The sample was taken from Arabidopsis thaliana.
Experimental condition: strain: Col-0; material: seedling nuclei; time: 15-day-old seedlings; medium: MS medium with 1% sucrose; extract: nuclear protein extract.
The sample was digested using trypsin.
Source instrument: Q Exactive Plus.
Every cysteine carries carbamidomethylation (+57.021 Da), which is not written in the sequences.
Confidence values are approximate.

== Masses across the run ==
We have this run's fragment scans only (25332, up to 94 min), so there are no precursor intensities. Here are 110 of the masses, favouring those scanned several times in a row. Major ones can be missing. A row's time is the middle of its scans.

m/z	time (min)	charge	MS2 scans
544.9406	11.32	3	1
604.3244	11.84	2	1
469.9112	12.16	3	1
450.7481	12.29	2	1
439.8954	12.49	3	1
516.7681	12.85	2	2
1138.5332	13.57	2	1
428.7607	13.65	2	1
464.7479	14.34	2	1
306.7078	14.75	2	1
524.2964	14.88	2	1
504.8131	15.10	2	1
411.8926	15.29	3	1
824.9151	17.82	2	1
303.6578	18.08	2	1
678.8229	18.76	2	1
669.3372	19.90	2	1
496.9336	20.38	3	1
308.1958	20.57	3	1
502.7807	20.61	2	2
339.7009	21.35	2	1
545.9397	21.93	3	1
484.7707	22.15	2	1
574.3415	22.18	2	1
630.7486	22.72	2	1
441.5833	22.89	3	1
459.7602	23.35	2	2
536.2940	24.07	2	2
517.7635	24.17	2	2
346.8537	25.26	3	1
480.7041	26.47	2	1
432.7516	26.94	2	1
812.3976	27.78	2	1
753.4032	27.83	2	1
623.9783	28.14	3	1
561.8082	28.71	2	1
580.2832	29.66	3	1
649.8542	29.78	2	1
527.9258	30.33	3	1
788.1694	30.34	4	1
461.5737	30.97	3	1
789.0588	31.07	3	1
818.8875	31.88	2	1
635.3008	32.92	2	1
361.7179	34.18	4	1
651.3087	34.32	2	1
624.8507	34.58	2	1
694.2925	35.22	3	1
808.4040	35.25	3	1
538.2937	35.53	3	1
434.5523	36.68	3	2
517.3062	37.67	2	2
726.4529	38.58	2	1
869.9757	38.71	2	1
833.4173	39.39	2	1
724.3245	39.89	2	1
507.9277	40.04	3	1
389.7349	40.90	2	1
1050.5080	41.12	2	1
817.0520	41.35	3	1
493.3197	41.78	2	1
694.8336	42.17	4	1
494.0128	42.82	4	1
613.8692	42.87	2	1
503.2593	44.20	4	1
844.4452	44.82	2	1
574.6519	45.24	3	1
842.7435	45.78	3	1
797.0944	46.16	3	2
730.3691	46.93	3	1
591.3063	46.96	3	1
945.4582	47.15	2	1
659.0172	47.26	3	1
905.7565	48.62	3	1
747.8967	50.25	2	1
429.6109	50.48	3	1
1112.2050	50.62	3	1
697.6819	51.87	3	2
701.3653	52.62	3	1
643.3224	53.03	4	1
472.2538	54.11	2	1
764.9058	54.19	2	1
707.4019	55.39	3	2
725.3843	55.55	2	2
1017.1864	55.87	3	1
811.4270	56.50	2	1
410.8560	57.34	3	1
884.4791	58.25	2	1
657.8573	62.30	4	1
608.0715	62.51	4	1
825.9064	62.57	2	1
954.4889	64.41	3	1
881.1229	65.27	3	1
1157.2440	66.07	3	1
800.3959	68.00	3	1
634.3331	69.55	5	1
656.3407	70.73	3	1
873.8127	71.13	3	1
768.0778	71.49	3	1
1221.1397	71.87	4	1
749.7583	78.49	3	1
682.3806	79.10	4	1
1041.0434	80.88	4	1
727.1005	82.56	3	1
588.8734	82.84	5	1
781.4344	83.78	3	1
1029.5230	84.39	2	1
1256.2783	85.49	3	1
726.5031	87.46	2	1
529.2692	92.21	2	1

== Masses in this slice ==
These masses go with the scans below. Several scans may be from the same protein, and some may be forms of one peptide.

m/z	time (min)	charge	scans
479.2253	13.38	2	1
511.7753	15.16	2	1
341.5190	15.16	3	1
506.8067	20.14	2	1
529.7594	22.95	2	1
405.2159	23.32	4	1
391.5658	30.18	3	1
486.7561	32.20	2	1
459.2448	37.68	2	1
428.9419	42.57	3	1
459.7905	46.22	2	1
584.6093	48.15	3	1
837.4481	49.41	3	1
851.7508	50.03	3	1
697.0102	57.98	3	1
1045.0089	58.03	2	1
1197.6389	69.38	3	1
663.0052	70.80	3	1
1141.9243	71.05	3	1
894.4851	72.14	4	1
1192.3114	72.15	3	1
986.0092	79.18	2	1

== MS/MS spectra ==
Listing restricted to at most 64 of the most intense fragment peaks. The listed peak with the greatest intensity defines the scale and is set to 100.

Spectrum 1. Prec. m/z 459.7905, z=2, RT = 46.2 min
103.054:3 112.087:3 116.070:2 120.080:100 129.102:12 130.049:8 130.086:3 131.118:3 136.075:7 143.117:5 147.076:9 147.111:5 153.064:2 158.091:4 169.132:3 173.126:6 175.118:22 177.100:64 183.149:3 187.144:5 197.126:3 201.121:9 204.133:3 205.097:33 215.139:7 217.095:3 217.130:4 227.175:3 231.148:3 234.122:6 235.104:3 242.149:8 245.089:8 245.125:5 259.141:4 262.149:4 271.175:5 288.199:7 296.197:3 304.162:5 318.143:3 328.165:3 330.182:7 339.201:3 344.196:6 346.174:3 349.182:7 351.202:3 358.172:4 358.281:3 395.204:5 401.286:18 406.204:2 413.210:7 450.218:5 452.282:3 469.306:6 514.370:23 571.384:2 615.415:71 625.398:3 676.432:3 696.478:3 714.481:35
First choice: GFVTLIIR
Confidence: 99%
Alternatives: none
Protein: NDR1/HIN1-like protein 12 (NHL12, Q9SJ54)
Peak labels: 175.118 y_1, 288.199 y_2, 401.286 y_3, 514.370 y_4, 615.415 y_5, 714.481 y_6, 205.097 b_2, 304.162 b_3, 158.091 y_1-NH3, 271.175 y_2-NH3, 696.478 y_6-H2O, 177.100 a_2, 173.126 internal VT-CO, 187.144 internal TL-CO, 197.126 internal TL-H2O, 201.121 internal VT, 215.139 internal TL, 227.175 internal LI, 112.087 immonium R-NH3, 120.080 immonium F

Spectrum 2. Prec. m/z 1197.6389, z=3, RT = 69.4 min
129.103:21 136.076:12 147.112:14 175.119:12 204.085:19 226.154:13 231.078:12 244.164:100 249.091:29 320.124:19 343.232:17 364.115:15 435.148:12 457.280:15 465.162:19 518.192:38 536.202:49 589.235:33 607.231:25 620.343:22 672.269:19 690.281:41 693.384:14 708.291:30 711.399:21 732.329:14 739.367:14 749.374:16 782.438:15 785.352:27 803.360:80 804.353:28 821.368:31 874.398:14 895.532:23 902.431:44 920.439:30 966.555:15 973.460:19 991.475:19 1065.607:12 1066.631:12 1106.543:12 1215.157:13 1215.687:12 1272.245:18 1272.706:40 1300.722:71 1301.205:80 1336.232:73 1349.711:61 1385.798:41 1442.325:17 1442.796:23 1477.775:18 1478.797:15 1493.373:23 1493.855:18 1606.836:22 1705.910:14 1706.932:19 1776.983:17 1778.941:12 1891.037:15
First choice: ATM(ox)TDATLVAGPTLTGLALAVEKPGSFIVEYNVPK
Confidence: 98%
Alternatives: none
Protein: Outer envelope pore protein 24B, chloroplastic (OEP24B, Q8H0Y1)
Peak labels: 147.112 y_1, 244.164 y_2, 343.232 y_3, 457.280 y_4, 620.343 y_5, 749.374 y_6, 1349.711 y_12, 1606.836 y_14, 1705.910 y_15, 1776.983 y_16, 1300.722 y_25++, 1336.232 y_26++, 1385.798 y_27++, 1442.325 y_28++, 320.124 b_3, 536.202 b_5, 607.231 b_6, 708.291 b_7, 821.368 b_8, 920.439 b_9, 991.475 b_10, 129.103 y_1-H2O, 226.154 y_2-H2O, 1215.157 y_23-NH3++, 518.192 b_5-H2O, 589.235 b_6-H2O, 690.281 b_7-H2O, 803.360 b_8-H2O, 902.431 b_9-H2O, 973.460 b_10-H2O, 1477.775 b_30-NH3++, 231.078 internal TM(ox)-H2O, 249.091 internal TM(ox), 364.115 internal M(ox)TD, 465.162 internal TM(ox)TD, 136.076 immonium Y

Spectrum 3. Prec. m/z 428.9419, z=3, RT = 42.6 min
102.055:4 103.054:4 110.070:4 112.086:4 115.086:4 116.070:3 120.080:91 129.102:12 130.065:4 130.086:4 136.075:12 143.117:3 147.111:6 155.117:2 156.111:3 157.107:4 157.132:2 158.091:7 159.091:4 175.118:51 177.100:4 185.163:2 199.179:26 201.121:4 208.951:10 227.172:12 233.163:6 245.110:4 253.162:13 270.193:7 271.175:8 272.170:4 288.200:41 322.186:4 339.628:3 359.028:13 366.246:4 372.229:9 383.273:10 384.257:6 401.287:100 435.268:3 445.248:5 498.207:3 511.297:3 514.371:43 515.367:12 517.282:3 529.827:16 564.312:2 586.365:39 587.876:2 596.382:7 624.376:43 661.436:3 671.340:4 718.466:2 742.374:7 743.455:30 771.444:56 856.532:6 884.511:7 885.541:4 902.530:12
First choice: ILRPSGFILIR
Confidence: 50%
Alternatives: ILRPSGFIIIR - 50%
The I/L forms fit the peaks equally well.
Protein: Probable methyltransferase PMT1 (At3g23300, Q8H118) (or a close relative)
Peak labels (first sequence): 175.118 y_1, 288.200 y_2, 401.287 y_3, 514.371 y_4, 661.436 y_5, 718.466 y_6, 902.530 y_8, 529.827 y_9++, 586.365 y_10++, 227.172 b_2, 383.273 b_3, 624.376 b_6, 771.444 b_7, 157.107 y_1-H2O, 158.091 y_1-NH3, 271.175 y_2-NH3, 384.257 y_3-NH3, 366.246 b_3-NH3, 199.179 a_2, 596.382 a_6, 743.455 a_7, 112.086 immonium R-NH3, 120.080 immonium F

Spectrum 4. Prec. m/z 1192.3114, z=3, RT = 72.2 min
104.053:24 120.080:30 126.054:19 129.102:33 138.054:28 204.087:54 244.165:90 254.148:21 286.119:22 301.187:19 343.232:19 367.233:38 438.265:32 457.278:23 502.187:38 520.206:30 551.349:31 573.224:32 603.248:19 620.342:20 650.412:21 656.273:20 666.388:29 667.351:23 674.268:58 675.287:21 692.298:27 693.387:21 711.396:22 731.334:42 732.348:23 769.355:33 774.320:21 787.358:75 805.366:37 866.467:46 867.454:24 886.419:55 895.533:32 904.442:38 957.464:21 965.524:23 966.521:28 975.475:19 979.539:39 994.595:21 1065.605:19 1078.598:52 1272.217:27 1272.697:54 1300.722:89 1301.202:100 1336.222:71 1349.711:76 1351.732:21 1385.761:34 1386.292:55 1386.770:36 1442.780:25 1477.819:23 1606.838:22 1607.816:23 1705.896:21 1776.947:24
Against scan 2, the neutral mass is about 15.98 Da lighter. The peaks in common include that scan's y_4, y_5, y_12, y_14, y_15, y_16, y_25++ and y_26++. Moved by the same mass: scan 2's b_5 to 520.206, b_7 to 692.298, b_9 to 904.442, b_10 to 975.475.
First choice: ATMTDATLVAGPTLTGLALAVEKPGSFIVEYNVPK
Confidence: 90%
Alternatives: none
Protein: Outer envelope pore protein 24B, chloroplastic (OEP24B, Q8H0Y1)
Peak labels: 244.165 y_2, 343.232 y_3, 457.278 y_4, 620.342 y_5, 1349.711 y_12, 1477.819 y_13, 1606.838 y_14, 1705.896 y_15, 1776.947 y_16, 1272.217 y_24++, 1300.722 y_25++, 1336.222 y_26++, 1385.761 y_27++, 520.206 b_5, 692.298 b_7, 805.366 b_8, 904.442 b_9, 975.475 b_10, 129.102 y_1-H2O, 732.348 y_6-NH3, 286.119 b_3-H2O, 502.187 b_5-H2O, 573.224 b_6-H2O, 674.268 b_7-H2O, 787.358 b_8-H2O, 886.419 b_9-H2O, 957.464 b_10-H2O, 1607.816 b_32-H2O++, 104.053 immonium M, 120.080 immonium F

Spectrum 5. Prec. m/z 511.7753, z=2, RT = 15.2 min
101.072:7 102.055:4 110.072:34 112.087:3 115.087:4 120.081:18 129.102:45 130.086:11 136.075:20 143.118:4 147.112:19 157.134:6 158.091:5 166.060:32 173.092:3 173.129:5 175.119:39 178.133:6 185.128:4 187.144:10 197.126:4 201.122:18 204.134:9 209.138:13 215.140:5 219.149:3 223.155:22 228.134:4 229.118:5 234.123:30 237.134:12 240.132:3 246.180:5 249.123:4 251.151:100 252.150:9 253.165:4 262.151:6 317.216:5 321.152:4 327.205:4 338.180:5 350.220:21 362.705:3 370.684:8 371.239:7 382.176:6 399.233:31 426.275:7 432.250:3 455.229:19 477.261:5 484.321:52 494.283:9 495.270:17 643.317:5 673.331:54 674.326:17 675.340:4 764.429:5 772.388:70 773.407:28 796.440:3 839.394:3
First choice: LHVYATYR
Confidence: 99%
Alternatives: none
Protein: NDR1/HIN1-like protein 12 (NHL12, Q9SJ54)
Peak labels: 175.119 y_1, 338.180 y_2, 673.331 y_5, 772.388 y_6, 455.229 y_7++, 251.151 b_2, 350.220 b_3, 158.091 y_1-NH3, 321.152 y_2-NH3, 495.270 b_4-H2O, 223.155 a_2, 173.092 internal AT, 209.138 internal HV-CO, 237.134 internal HV, 110.072 immonium H, 112.087 immonium R-NH3, 136.075 immonium Y

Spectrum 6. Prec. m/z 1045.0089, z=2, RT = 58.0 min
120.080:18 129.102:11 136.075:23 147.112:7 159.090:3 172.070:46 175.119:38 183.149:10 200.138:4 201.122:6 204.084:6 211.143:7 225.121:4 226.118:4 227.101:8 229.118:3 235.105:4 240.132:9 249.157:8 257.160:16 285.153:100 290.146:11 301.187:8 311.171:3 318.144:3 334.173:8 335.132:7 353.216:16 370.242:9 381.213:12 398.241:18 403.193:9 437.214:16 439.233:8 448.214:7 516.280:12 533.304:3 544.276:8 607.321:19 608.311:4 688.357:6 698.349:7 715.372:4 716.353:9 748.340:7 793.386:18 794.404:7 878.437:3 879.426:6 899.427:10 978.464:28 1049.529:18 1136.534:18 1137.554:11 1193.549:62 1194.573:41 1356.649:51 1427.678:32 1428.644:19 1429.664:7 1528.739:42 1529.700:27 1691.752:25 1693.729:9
First choice: GNLLYTAYGSAGQWGLFDR
Confidence: 99%
Alternatives: none
Protein: Thylakoid lumenal 29 kDa protein, chloroplastic (TL29, P82281)
Peak labels: 175.119 y_1, 290.146 y_2, 437.214 y_3, 607.321 y_5, 793.386 y_6, 978.464 y_8, 1049.529 y_9, 1136.534 y_10, 1193.549 y_11, 1356.649 y_12, 1427.678 y_13, 1528.739 y_14, 1691.752 y_15, 172.070 b_2, 285.153 b_3, 398.241 b_4, 381.213 b_4-NH3, 544.276 b_5-NH3, 715.372 b_7-H2O, 716.353 b_7-NH3, 878.437 b_8-H2O, 879.426 b_8-NH3, 257.160 a_3, 370.242 a_4, 120.080 immonium F, 136.075 immonium Y, 159.090 immonium W

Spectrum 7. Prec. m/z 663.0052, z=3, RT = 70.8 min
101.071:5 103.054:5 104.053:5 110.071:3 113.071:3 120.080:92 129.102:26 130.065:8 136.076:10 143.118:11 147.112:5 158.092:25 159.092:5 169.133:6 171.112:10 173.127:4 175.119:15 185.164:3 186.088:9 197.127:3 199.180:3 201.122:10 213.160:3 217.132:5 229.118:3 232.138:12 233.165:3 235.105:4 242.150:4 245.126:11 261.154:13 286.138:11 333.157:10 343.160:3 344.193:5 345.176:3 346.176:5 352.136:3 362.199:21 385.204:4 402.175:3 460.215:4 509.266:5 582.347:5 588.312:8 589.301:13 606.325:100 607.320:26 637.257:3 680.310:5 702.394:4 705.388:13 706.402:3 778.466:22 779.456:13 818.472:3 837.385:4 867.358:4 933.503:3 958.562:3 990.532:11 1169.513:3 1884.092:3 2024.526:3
First choice: NAFSLM(ox)FGLGDLVPFTNK
Confidence: 99%
Alternatives: none
Protein: Allene oxide cyclase 2, chloroplastic (AOC2, Q9LS02)
Peak labels: 147.112 y_1, 261.154 y_2, 362.199 y_3, 509.266 y_4, 606.325 y_5, 705.388 y_6, 818.472 y_7, 933.503 y_8, 990.532 y_9, 186.088 b_2, 333.157 b_3, 680.310 b_6, 1169.513 b_11, 129.102 y_1-H2O, 344.193 y_3-H2O, 345.176 y_3-NH3, 588.312 y_5-H2O, 589.301 y_5-NH3, 402.175 b_4-H2O, 867.358 b_8-NH3, 158.092 a_2, 143.118 internal GL-CO, 169.133 internal VP-CO, 171.112 internal GL, 173.127 internal SL-CO, 185.164 internal LV-CO, 197.127 internal VP, 201.122 internal SL, 213.160 internal LV, 217.132 internal PF-CO, 229.118 internal DL, 235.105 internal FS, 245.126 internal PF, 286.138 internal LGD, 343.160 internal GLGD, 346.176 internal PFT, 385.204 internal GDLV, 460.215 internal PFTN, 104.053 immonium M, 120.080 immonium F

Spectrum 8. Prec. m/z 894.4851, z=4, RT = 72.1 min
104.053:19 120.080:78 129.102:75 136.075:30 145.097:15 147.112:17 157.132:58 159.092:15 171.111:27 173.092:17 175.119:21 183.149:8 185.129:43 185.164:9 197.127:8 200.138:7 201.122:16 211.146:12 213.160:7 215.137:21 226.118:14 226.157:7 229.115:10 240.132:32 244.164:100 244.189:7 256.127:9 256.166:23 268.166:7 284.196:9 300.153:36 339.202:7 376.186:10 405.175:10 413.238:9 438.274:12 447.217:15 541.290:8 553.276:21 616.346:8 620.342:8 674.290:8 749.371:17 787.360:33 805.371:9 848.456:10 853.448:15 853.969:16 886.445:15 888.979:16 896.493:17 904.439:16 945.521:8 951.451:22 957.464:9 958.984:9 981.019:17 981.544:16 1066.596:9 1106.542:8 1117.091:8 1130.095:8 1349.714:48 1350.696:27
The same neutral mass as scan 4, at another charge and at about the same time. Shared peaks include that scan's b_8, b_9, y_2, y_5 and y_12.
First choice: ATMTDATLVAGPTLTGLALAVEKPGSFIVEYNVPK
Confidence: 90%
Alternatives: none
Protein: Outer envelope pore protein 24B, chloroplastic (OEP24B, Q8H0Y1)
Peak labels: 147.112 y_1, 244.164 y_2, 620.342 y_5, 749.371 y_6, 848.456 y_7, 1349.714 y_12, 853.448 y_15++, 888.979 y_16++, 945.521 y_17++, 981.019 y_18++, 173.092 b_2, 405.175 b_4, 805.371 b_8, 904.439 b_9, 129.102 y_1-H2O, 674.290 b_7-H2O, 787.360 b_8-H2O, 886.445 b_9-H2O, 957.464 b_10-H2O, 145.097 a_2, 157.132 internal LA-CO, 171.111 internal VA, 185.129 internal LA, 185.164 internal LV-CO, 197.127 internal VP, 201.122 internal VE-CO, 213.160 internal LV, 215.137 internal TL, 226.118 internal AGP, 229.115 internal VE, 256.127 internal GPT, 256.166 internal ALA, 284.196 internal LVA, 300.153 internal AVE, 413.238 internal PTLT, 104.053 immonium M, 120.080 immonium F, 136.075 immonium Y

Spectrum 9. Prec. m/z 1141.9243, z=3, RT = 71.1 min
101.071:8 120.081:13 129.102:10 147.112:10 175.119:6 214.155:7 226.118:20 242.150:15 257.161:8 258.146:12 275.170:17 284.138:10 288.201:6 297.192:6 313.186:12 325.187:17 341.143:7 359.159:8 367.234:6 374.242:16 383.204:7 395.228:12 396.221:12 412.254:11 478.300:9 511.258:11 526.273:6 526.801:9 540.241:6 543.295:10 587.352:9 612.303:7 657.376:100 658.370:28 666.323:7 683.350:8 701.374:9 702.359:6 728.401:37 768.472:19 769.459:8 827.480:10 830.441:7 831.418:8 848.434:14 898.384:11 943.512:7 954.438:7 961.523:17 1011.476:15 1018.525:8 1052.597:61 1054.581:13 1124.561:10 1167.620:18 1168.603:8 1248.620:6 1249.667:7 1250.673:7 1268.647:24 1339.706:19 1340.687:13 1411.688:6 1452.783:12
First choice: QLAVMSAFLGPDQAATEQLLATDPQVAPWVQK
Confidence: 99%
Alternatives: none
Protein: Thylakoid lumenal 29 kDa protein, chloroplastic (TL29, P82281)
Peak labels: 147.112 y_1, 275.170 y_2, 374.242 y_3, 657.376 y_5, 728.401 y_6, 827.480 y_7, 1052.597 y_9, 526.801 y_9++, 1167.620 y_10, 1268.647 y_11, 1339.706 y_12, 1452.783 y_13, 242.150 b_2, 313.186 b_3, 412.254 b_4, 543.295 b_5, 701.374 b_7, 848.434 b_8, 961.523 b_9, 1018.525 b_10, 129.102 y_1-H2O, 257.161 y_2-H2O, 258.146 y_2-NH3, 1250.673 y_11-H2O, 395.228 b_4-NH3, 526.273 b_5-NH3, 683.350 b_7-H2O, 831.418 b_8-NH3, 943.512 b_9-H2O, 1340.687 b_13-H2O, 1411.688 b_14-H2O, 101.071 a_1, 214.155 a_2, 226.118 internal PQ, 284.138 internal PW, 325.187 internal PQV, 359.159 internal TEQ, 120.081 immonium F

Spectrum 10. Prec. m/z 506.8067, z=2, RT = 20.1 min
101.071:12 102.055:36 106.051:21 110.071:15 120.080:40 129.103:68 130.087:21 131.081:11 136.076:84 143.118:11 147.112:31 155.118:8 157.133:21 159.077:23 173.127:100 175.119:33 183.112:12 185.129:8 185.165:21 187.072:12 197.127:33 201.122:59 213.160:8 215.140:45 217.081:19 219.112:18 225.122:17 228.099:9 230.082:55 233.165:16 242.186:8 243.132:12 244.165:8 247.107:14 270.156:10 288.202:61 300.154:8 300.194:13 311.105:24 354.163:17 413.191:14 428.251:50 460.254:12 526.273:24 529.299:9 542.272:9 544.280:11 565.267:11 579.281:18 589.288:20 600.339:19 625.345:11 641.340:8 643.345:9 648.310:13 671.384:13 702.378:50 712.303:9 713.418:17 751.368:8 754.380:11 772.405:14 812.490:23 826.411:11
First choice: TVVLATPPSK
Confidence: 99%
Alternatives: none
Protein: Histidinol dehydrogenase, chloroplastic (HISN8, Q9C5U8)
Peak labels: 147.112 y_1, 428.251 y_4, 529.299 y_5, 600.339 y_6, 713.418 y_7, 812.490 y_8, 201.122 b_2, 300.194 b_3, 129.103 y_1-H2O, 130.087 y_1-NH3, 183.112 b_2-H2O, 173.127 a_2

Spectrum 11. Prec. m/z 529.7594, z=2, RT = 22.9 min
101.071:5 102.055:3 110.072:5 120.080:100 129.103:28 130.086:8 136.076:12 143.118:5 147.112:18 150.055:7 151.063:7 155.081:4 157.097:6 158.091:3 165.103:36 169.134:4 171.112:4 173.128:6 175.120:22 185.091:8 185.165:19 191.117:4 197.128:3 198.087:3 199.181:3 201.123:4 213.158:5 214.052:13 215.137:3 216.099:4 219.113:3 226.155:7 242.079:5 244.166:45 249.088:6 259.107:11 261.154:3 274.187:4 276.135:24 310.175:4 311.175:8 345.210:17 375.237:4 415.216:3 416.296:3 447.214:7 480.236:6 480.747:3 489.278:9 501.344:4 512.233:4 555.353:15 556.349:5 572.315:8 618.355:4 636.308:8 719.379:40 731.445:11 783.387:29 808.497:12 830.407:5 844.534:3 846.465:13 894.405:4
First choice: FQFM(ox)NTVR
Confidence: 99%
Alternatives: none
Protein: Outer envelope pore protein 24B, chloroplastic (OEP24B, Q8H0Y1)
Peak labels: 175.120 y_1, 274.187 y_2, 375.237 y_3, 489.278 y_4, 636.308 y_5, 783.387 y_6, 276.135 b_2, 158.091 y_1-NH3, 572.315 y_5-CH4SO, 894.405 y_7-NH3, 447.214 y_7-H2O++, 259.107 b_2-NH3, 101.071 immonium Q, 120.080 immonium F

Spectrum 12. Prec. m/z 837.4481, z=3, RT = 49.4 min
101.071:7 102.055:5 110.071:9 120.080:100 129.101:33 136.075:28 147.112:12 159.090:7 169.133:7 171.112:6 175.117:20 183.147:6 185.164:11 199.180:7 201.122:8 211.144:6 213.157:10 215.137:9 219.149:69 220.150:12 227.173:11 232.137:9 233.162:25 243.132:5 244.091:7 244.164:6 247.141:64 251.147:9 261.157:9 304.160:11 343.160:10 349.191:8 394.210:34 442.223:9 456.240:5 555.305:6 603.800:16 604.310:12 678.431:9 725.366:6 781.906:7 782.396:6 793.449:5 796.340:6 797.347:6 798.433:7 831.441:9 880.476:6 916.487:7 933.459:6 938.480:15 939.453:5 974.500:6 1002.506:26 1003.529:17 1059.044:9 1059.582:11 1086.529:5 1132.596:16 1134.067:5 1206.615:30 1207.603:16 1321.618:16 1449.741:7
First choice: FVFIGDAVVLKDPNDSDKYLVR
Confidence: 99%
Alternatives: none
Protein: Mitochondrial ATP-independent inner membrane protease subunit 2 (IMP1B, Q84VZ6)
Peak labels: 175.117 y_1, 678.431 y_5, 793.449 y_6, 880.476 y_7, 1206.615 y_10, 603.800 y_10++, 1321.618 y_11, 1449.741 y_12, 725.366 y_12++, 781.906 y_13++, 831.441 y_14++, 916.487 y_16++, 1002.506 y_18++, 1059.044 y_19++, 1132.596 y_20++, 247.141 b_2, 394.210 b_3, 219.149 a_2, 171.112 internal IG, 185.164 internal VL-CO, 213.157 internal VL, 233.162 internal FI-CO, 244.091 internal GDA, 261.157 internal FI, 343.160 internal GDAV, 120.080 immonium F, 136.075 immonium Y, 220.150 a_2 M+1

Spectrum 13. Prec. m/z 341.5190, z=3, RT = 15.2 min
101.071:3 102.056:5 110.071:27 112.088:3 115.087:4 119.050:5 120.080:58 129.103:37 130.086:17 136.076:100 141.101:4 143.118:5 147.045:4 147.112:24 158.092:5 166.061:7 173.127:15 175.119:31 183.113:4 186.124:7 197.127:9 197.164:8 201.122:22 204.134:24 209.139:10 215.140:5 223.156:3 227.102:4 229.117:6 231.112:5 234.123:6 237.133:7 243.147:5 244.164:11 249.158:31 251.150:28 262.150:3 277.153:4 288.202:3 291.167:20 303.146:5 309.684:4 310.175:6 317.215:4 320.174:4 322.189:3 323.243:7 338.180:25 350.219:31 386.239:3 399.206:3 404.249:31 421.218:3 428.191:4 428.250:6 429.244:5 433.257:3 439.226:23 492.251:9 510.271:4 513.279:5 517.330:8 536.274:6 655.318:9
The same neutral mass as scan 5, at another charge and at about the same time. The peaks in common include scan 5's b_2, b_3, y_1 and y_2.
First choice: LHVYATYR
Confidence: 99%
Alternatives: none
Protein: NDR1/HIN1-like protein 12 (NHL12, Q9SJ54)
Peak labels: 175.119 y_1, 338.180 y_2, 439.226 y_3, 510.271 y_4, 251.150 b_2, 350.219 b_3, 513.279 b_4, 158.092 y_1-NH3, 320.174 y_2-H2O, 421.218 y_3-H2O, 492.251 y_4-H2O, 655.318 y_5-H2O, 223.156 a_2, 110.071 immonium H, 112.088 immonium R-NH3, 136.076 immonium Y

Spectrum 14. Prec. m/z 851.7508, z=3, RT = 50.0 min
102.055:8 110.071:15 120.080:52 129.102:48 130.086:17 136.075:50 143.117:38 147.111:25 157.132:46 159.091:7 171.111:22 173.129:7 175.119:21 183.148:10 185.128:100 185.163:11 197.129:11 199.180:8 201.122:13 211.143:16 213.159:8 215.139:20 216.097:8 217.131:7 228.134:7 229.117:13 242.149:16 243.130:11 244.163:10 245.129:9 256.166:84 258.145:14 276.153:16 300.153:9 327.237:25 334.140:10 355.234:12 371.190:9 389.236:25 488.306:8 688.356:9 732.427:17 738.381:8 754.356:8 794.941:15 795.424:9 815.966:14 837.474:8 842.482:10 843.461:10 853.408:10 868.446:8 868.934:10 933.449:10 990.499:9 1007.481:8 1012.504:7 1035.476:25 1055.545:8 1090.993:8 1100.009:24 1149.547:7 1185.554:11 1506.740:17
First choice: LAAVEGFEMVSGDEKEEPFVLEK
Confidence: 99%
Alternatives: none
Protein: Mitochondrial ATP-independent inner membrane protease subunit 2 (IMP1B, Q84VZ6)
Peak labels: 147.111 y_1, 276.153 y_2, 389.236 y_3, 488.306 y_4, 732.427 y_6, 990.499 y_8, 1506.740 y_13, 868.934 y_15++, 933.449 y_16++, 1035.476 y_18++, 1100.009 y_19++, 1149.547 y_20++, 185.128 b_2, 256.166 b_3, 355.234 b_4, 688.356 b_7, 129.102 y_1-H2O, 130.086 y_1-NH3, 258.145 y_2-H2O, 843.461 y_7-H2O, 1090.993 y_19-H2O++, 157.132 a_2, 327.237 a_4, 143.117 internal AV-CO, 171.111 internal AV, 185.163 internal VL-CO, 201.122 internal VE-CO, 213.159 internal VL, 217.131 internal PF-CO, 229.117 internal VE, 242.149 internal AAV, 245.129 internal PF, 300.153 internal AVE, 334.140 internal EGF, 371.190 internal AAVE, 102.055 immonium E, 120.080 immonium F

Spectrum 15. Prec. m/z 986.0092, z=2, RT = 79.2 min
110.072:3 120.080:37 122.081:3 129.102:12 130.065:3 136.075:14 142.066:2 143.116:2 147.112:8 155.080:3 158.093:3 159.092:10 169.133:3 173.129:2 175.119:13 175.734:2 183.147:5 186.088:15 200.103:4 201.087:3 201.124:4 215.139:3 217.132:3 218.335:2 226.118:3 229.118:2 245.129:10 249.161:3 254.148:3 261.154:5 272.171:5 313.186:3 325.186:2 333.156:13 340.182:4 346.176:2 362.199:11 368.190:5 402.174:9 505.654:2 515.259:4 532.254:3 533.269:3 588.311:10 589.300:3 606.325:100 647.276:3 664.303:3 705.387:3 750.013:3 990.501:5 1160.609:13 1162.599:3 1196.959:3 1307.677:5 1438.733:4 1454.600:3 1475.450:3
Against scan 7, the neutral mass is about 15.99 Da lighter. Shared peaks include scan 7's b_2, b_3, y_1, y_2, y_3, y_5 and y_6. Moved by the same mass: scan 7's b_6 to 664.303.
First choice: NAFSLMFGLGDLVPFTNK
Confidence: 99%
Alternatives: none
Protein: Allene oxide cyclase 2, chloroplastic (AOC2, Q9LS02)
Peak labels: 147.112 y_1, 261.154 y_2, 362.199 y_3, 606.325 y_5, 705.387 y_6, 990.501 y_9, 1160.609 y_11, 1307.677 y_12, 1438.733 y_13, 186.088 b_2, 333.156 b_3, 533.269 b_5, 664.303 b_6, 129.102 y_1-H2O, 588.311 y_5-H2O, 589.300 y_5-NH3, 402.174 b_4-H2O, 515.259 b_5-H2O, 647.276 b_6-NH3, 158.093 a_2, 229.118 internal DL, 245.129 internal LM, 346.176 internal PFT, 120.080 immonium F

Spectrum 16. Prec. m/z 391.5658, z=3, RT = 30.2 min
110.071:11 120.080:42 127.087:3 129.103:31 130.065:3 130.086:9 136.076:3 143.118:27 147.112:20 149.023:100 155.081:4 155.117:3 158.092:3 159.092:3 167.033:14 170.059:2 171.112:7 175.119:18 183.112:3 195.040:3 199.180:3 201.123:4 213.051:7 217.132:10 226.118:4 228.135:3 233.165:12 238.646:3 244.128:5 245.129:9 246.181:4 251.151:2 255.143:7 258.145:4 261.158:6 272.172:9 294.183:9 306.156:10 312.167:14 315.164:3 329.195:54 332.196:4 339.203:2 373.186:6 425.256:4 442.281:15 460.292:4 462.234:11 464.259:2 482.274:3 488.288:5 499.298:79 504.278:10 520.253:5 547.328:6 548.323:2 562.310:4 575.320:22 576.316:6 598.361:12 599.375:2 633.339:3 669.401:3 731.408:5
First choice: DKFIAVGLGPR
Confidence: 99%
Alternatives: none
Protein: Thylakoid lumenal 29 kDa protein, chloroplastic (TL29, P82281)
Peak labels: 175.119 y_1, 272.172 y_2, 329.195 y_3, 442.281 y_4, 499.298 y_5, 598.361 y_6, 669.401 y_7, 244.128 b_2, 504.278 b_4, 575.320 b_5, 731.408 b_7, 158.092 y_1-NH3, 255.143 y_2-NH3, 312.167 y_3-NH3, 425.256 y_4-NH3, 482.274 y_5-NH3, 226.118 b_2-H2O, 373.186 b_3-H2O, 127.087 internal GP-CO, 143.118 internal AV-CO, 155.081 internal GP, 171.112 internal AV, 228.135 internal AVG, 233.165 internal FI-CO, 261.158 internal FI, 332.196 internal FIA, 460.292 internal KFIA, 120.080 immonium F

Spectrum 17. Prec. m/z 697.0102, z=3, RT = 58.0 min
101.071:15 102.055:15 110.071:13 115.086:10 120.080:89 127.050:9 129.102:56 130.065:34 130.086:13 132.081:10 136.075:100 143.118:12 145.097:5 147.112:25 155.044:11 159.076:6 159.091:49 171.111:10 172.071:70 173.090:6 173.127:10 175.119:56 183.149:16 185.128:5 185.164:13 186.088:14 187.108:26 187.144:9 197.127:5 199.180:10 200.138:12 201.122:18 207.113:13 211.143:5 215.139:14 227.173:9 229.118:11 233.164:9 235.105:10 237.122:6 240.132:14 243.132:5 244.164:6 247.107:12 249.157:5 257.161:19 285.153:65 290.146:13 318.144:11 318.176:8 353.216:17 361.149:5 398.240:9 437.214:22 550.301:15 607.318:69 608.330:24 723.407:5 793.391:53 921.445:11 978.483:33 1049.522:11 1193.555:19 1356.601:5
Same neutral mass as scan 6, in a different charge state and at about the same time. Recurring here: scan 6's y_1, y_2, y_3, y_5, y_6, y_8, y_9 and y_11.
First choice: GNLLYTAYGSAGQWGLFDR
Confidence: 99%
Alternatives: none
Protein: Thylakoid lumenal 29 kDa protein, chloroplastic (TL29, P82281)
Peak labels: 175.119 y_1, 290.146 y_2, 437.214 y_3, 550.301 y_4, 607.318 y_5, 793.391 y_6, 921.445 y_7, 978.483 y_8, 1049.522 y_9, 1193.555 y_11, 172.071 b_2, 285.153 b_3, 398.240 b_4, 155.044 b_2-NH3, 257.161 a_3, 143.118 internal GL-CO, 145.097 internal TA-CO, 159.076 internal SA, 171.111 internal GL, 173.090 internal TA, 186.088 internal GQ, 199.180 internal LL-CO, 227.173 internal LL, 101.071 immonium Q, 120.080 immonium F, 136.075 immonium Y, 159.091 immonium W

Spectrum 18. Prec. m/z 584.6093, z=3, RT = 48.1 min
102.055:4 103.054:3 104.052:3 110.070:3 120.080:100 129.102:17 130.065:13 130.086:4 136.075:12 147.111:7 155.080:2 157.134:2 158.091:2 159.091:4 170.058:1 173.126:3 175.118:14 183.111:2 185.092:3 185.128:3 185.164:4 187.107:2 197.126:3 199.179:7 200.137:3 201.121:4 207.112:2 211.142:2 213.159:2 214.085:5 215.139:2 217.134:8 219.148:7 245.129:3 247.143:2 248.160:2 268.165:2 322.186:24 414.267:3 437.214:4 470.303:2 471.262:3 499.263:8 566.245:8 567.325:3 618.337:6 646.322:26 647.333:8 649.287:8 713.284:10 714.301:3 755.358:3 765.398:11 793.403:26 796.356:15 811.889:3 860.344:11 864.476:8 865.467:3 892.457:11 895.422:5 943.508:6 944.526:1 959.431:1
First choice: RPSSAFFVFM(ox)EDFR
Confidence: 99%
Alternatives: none
Protein: High mobility group B protein 3 (HMGB3, P93047)
Peak labels: 175.118 y_1, 322.186 y_2, 437.214 y_3, 566.245 y_4, 713.284 y_5, 860.344 y_6, 959.431 y_7, 499.263 b_5, 646.322 b_6, 793.403 b_7, 892.457 b_8, 158.091 y_1-NH3, 649.287 y_5-CH4SO, 796.356 y_6-CH4SO, 895.422 y_7-CH4SO, 471.262 a_5, 618.337 a_6, 765.398 a_7, 185.092 internal PS, 219.148 internal FV-CO, 247.143 internal FV, 102.055 immonium E, 104.052 immonium M, 120.080 immonium F

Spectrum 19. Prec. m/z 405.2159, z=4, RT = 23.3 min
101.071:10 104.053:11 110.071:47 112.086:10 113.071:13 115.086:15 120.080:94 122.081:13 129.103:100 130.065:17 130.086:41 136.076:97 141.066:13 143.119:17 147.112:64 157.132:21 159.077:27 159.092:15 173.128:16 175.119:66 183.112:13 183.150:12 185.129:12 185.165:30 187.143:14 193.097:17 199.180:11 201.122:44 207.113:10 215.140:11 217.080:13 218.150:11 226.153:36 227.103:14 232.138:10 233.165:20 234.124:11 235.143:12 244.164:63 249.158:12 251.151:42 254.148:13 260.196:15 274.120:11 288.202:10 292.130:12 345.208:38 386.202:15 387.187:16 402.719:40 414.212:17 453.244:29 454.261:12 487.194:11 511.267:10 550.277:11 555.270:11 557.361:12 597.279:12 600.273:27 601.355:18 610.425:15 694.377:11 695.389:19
First choice: LHYADLTDASSLRR
Confidence: 99%
Alternatives: none
Protein: GDP-mannose 4,6 dehydratase 2 (MUR1, P93031)
Peak labels: 175.119 y_1, 345.208 y_6++, 402.719 y_7++, 453.244 y_8++, 251.151 b_2, 414.212 b_3, 600.273 b_5, 234.124 b_4-H2O++, 487.194 internal HYAD, 110.071 immonium H, 112.086 immonium R-NH3, 136.076 immonium Y

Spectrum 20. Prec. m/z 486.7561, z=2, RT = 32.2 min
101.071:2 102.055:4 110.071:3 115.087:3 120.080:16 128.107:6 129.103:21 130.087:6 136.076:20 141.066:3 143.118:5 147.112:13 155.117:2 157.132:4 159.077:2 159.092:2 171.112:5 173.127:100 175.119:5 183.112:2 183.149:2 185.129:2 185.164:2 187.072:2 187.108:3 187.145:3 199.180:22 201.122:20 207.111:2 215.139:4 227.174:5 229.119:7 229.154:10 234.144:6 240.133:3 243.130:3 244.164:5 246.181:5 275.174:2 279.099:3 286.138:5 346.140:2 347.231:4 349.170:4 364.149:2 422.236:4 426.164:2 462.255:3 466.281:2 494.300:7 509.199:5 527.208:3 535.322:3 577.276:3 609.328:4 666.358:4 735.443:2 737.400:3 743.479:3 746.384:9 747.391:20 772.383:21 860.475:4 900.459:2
First choice: SIYDFTVK
Confidence: 98%
Alternatives: none
Protein: Probable glutathione peroxidase 2 (GPX2, O04922) (or a close relative)
Peak labels: 147.112 y_1, 246.181 y_2, 347.231 y_3, 494.300 y_4, 609.328 y_5, 772.383 y_6, 201.122 b_2, 129.103 y_1-H2O, 130.087 y_1-NH3, 229.154 y_2-NH3, 183.112 b_2-H2O, 173.127 a_2, 279.099 internal YD, 346.140 internal DFT-H2O, 364.149 internal DFT, 426.164 internal YDF, 120.080 immonium F, 136.076 immonium Y
Another precursor seems to contribute: IIGIDIDSK (2+), giving 227.174 b_2, 234.144 y_2, 349.170 y_3, 462.255 y_4, 747.391 y_7, 860.475 y_8

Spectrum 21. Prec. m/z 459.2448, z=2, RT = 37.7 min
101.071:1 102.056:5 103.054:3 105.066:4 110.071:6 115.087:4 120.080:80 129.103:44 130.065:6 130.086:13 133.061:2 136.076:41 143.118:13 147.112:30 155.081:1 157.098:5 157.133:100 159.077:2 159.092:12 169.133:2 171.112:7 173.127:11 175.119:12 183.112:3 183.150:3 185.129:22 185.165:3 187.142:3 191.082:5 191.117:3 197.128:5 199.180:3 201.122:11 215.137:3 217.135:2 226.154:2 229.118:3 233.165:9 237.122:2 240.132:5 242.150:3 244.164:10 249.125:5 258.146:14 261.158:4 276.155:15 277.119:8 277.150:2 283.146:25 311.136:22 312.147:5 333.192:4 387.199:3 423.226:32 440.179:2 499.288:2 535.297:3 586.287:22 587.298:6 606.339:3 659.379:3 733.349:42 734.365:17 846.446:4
First choice: ALFYFEK
Confidence: 99%
Alternatives: none
Protein: Tetratricopeptide repeat (TPR)-like superfamily protein (AN1_LOCUS497, A0A654E862)
Peak labels: 147.112 y_1, 276.155 y_2, 423.226 y_3, 586.287 y_4, 733.349 y_5, 846.446 y_6, 185.129 b_2, 129.103 y_1-H2O, 130.086 y_1-NH3, 258.146 y_2-H2O, 157.133 a_2, 233.165 internal LF-CO, 249.125 internal FE-CO, 261.158 internal LF, 277.119 internal FE, 440.179 internal YFE, 102.056 immonium E, 120.080 immonium F, 136.076 immonium Y

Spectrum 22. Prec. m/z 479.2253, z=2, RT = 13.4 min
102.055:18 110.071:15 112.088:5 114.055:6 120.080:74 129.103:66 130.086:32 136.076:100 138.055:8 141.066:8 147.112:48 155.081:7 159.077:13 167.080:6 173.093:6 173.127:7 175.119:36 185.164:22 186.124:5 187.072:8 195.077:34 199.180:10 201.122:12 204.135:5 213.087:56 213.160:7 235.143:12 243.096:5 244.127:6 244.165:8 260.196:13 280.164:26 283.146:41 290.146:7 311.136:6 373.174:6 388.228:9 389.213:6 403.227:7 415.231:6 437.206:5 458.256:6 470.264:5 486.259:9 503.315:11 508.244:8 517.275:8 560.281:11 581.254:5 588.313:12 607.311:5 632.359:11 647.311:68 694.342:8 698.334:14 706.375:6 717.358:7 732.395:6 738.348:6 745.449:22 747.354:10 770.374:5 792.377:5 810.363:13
First choice: FYSGDNVR
Confidence: 98%
Alternatives: none
Protein: Outer envelope pore protein 24B, chloroplastic (OEP24B, Q8H0Y1)
Peak labels: 175.119 y_1, 388.228 y_3, 560.281 y_5, 647.311 y_6, 810.363 y_7, 311.136 b_2, 792.377 y_7-H2O, 283.146 a_2, 112.088 immonium R-NH3, 120.080 immonium F, 136.076 immonium Y

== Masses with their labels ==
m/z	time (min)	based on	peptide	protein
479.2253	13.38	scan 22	FYSGDNVR	OEP24B
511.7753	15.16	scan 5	LHVYATYR	NHL12
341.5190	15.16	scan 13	LHVYATYR	NHL12
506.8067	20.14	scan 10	TVVLATPPSK	HISN8
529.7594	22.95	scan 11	FQFM(ox)NTVR	OEP24B
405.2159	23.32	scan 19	LHYADLTDASSLRR	MUR1
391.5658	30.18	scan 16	DKFIAVGLGPR	TL29
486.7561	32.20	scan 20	SIYDFTVK	GPX2 (or a close relative)
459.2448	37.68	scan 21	ALFYFEK	Tetratricopeptide repeat (TPR)-like superfamily protein (A0A654E862)
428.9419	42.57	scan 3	ILRPSGFILIR (I or L uncertain)	At3g23300 (or a close relative)
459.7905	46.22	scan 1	GFVTLIIR	NHL12
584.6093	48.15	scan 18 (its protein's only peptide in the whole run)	RPSSAFFVFM(ox)EDFR	HMGB3 (rests on one peptide)
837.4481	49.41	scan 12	FVFIGDAVVLKDPNDSDKYLVR	IMP1B
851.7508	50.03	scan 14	LAAVEGFEMVSGDEKEEPFVLEK	IMP1B
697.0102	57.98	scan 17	GNLLYTAYGSAGQWGLFDR	TL29
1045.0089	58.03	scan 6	GNLLYTAYGSAGQWGLFDR	TL29
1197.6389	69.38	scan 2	ATM(ox)TDATLVAGPTLTGLALAVEKPGSFIVEYNVPK	OEP24B
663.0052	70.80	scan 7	NAFSLM(ox)FGLGDLVPFTNK	AOC2
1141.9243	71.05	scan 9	QLAVMSAFLGPDQAATEQLLATDPQVAPWVQK	TL29
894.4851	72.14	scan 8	ATMTDATLVAGPTLTGLALAVEKPGSFIVEYNVPK	OEP24B
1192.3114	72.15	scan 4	ATMTDATLVAGPTLTGLALAVEKPGSFIVEYNVPK	OEP24B
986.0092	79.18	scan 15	NAFSLMFGLGDLVPFTNK	AOC2

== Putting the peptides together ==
- Scans 1, 5 and 13: 2 peptides of NDR1/HIN1-like protein 12 (NHL12, Q9SJ54). These scans cover residues 92-99 and 148-155 of its 210 residues.
- Scans 2, 4, 8, 11 and 22: 3 peptides of Outer envelope pore protein 24B, chloroplastic (OEP24B, Q8H0Y1). These scans cover residues 33-67, 72-79 and 156-163 of its 213 residues.
- Scans 6, 9, 16 and 17: 3 peptides of Thylakoid lumenal 29 kDa protein, chloroplastic (TL29, P82281). These scans cover residues 210-228 and 257-299 of its 349 residues.
- Scans 12 and 14: 2 peptides of Mitochondrial ATP-independent inner membrane protease subunit 2 (IMP1B, Q84VZ6). These scans cover residues 83-104 and 106-128 of its 205 residues.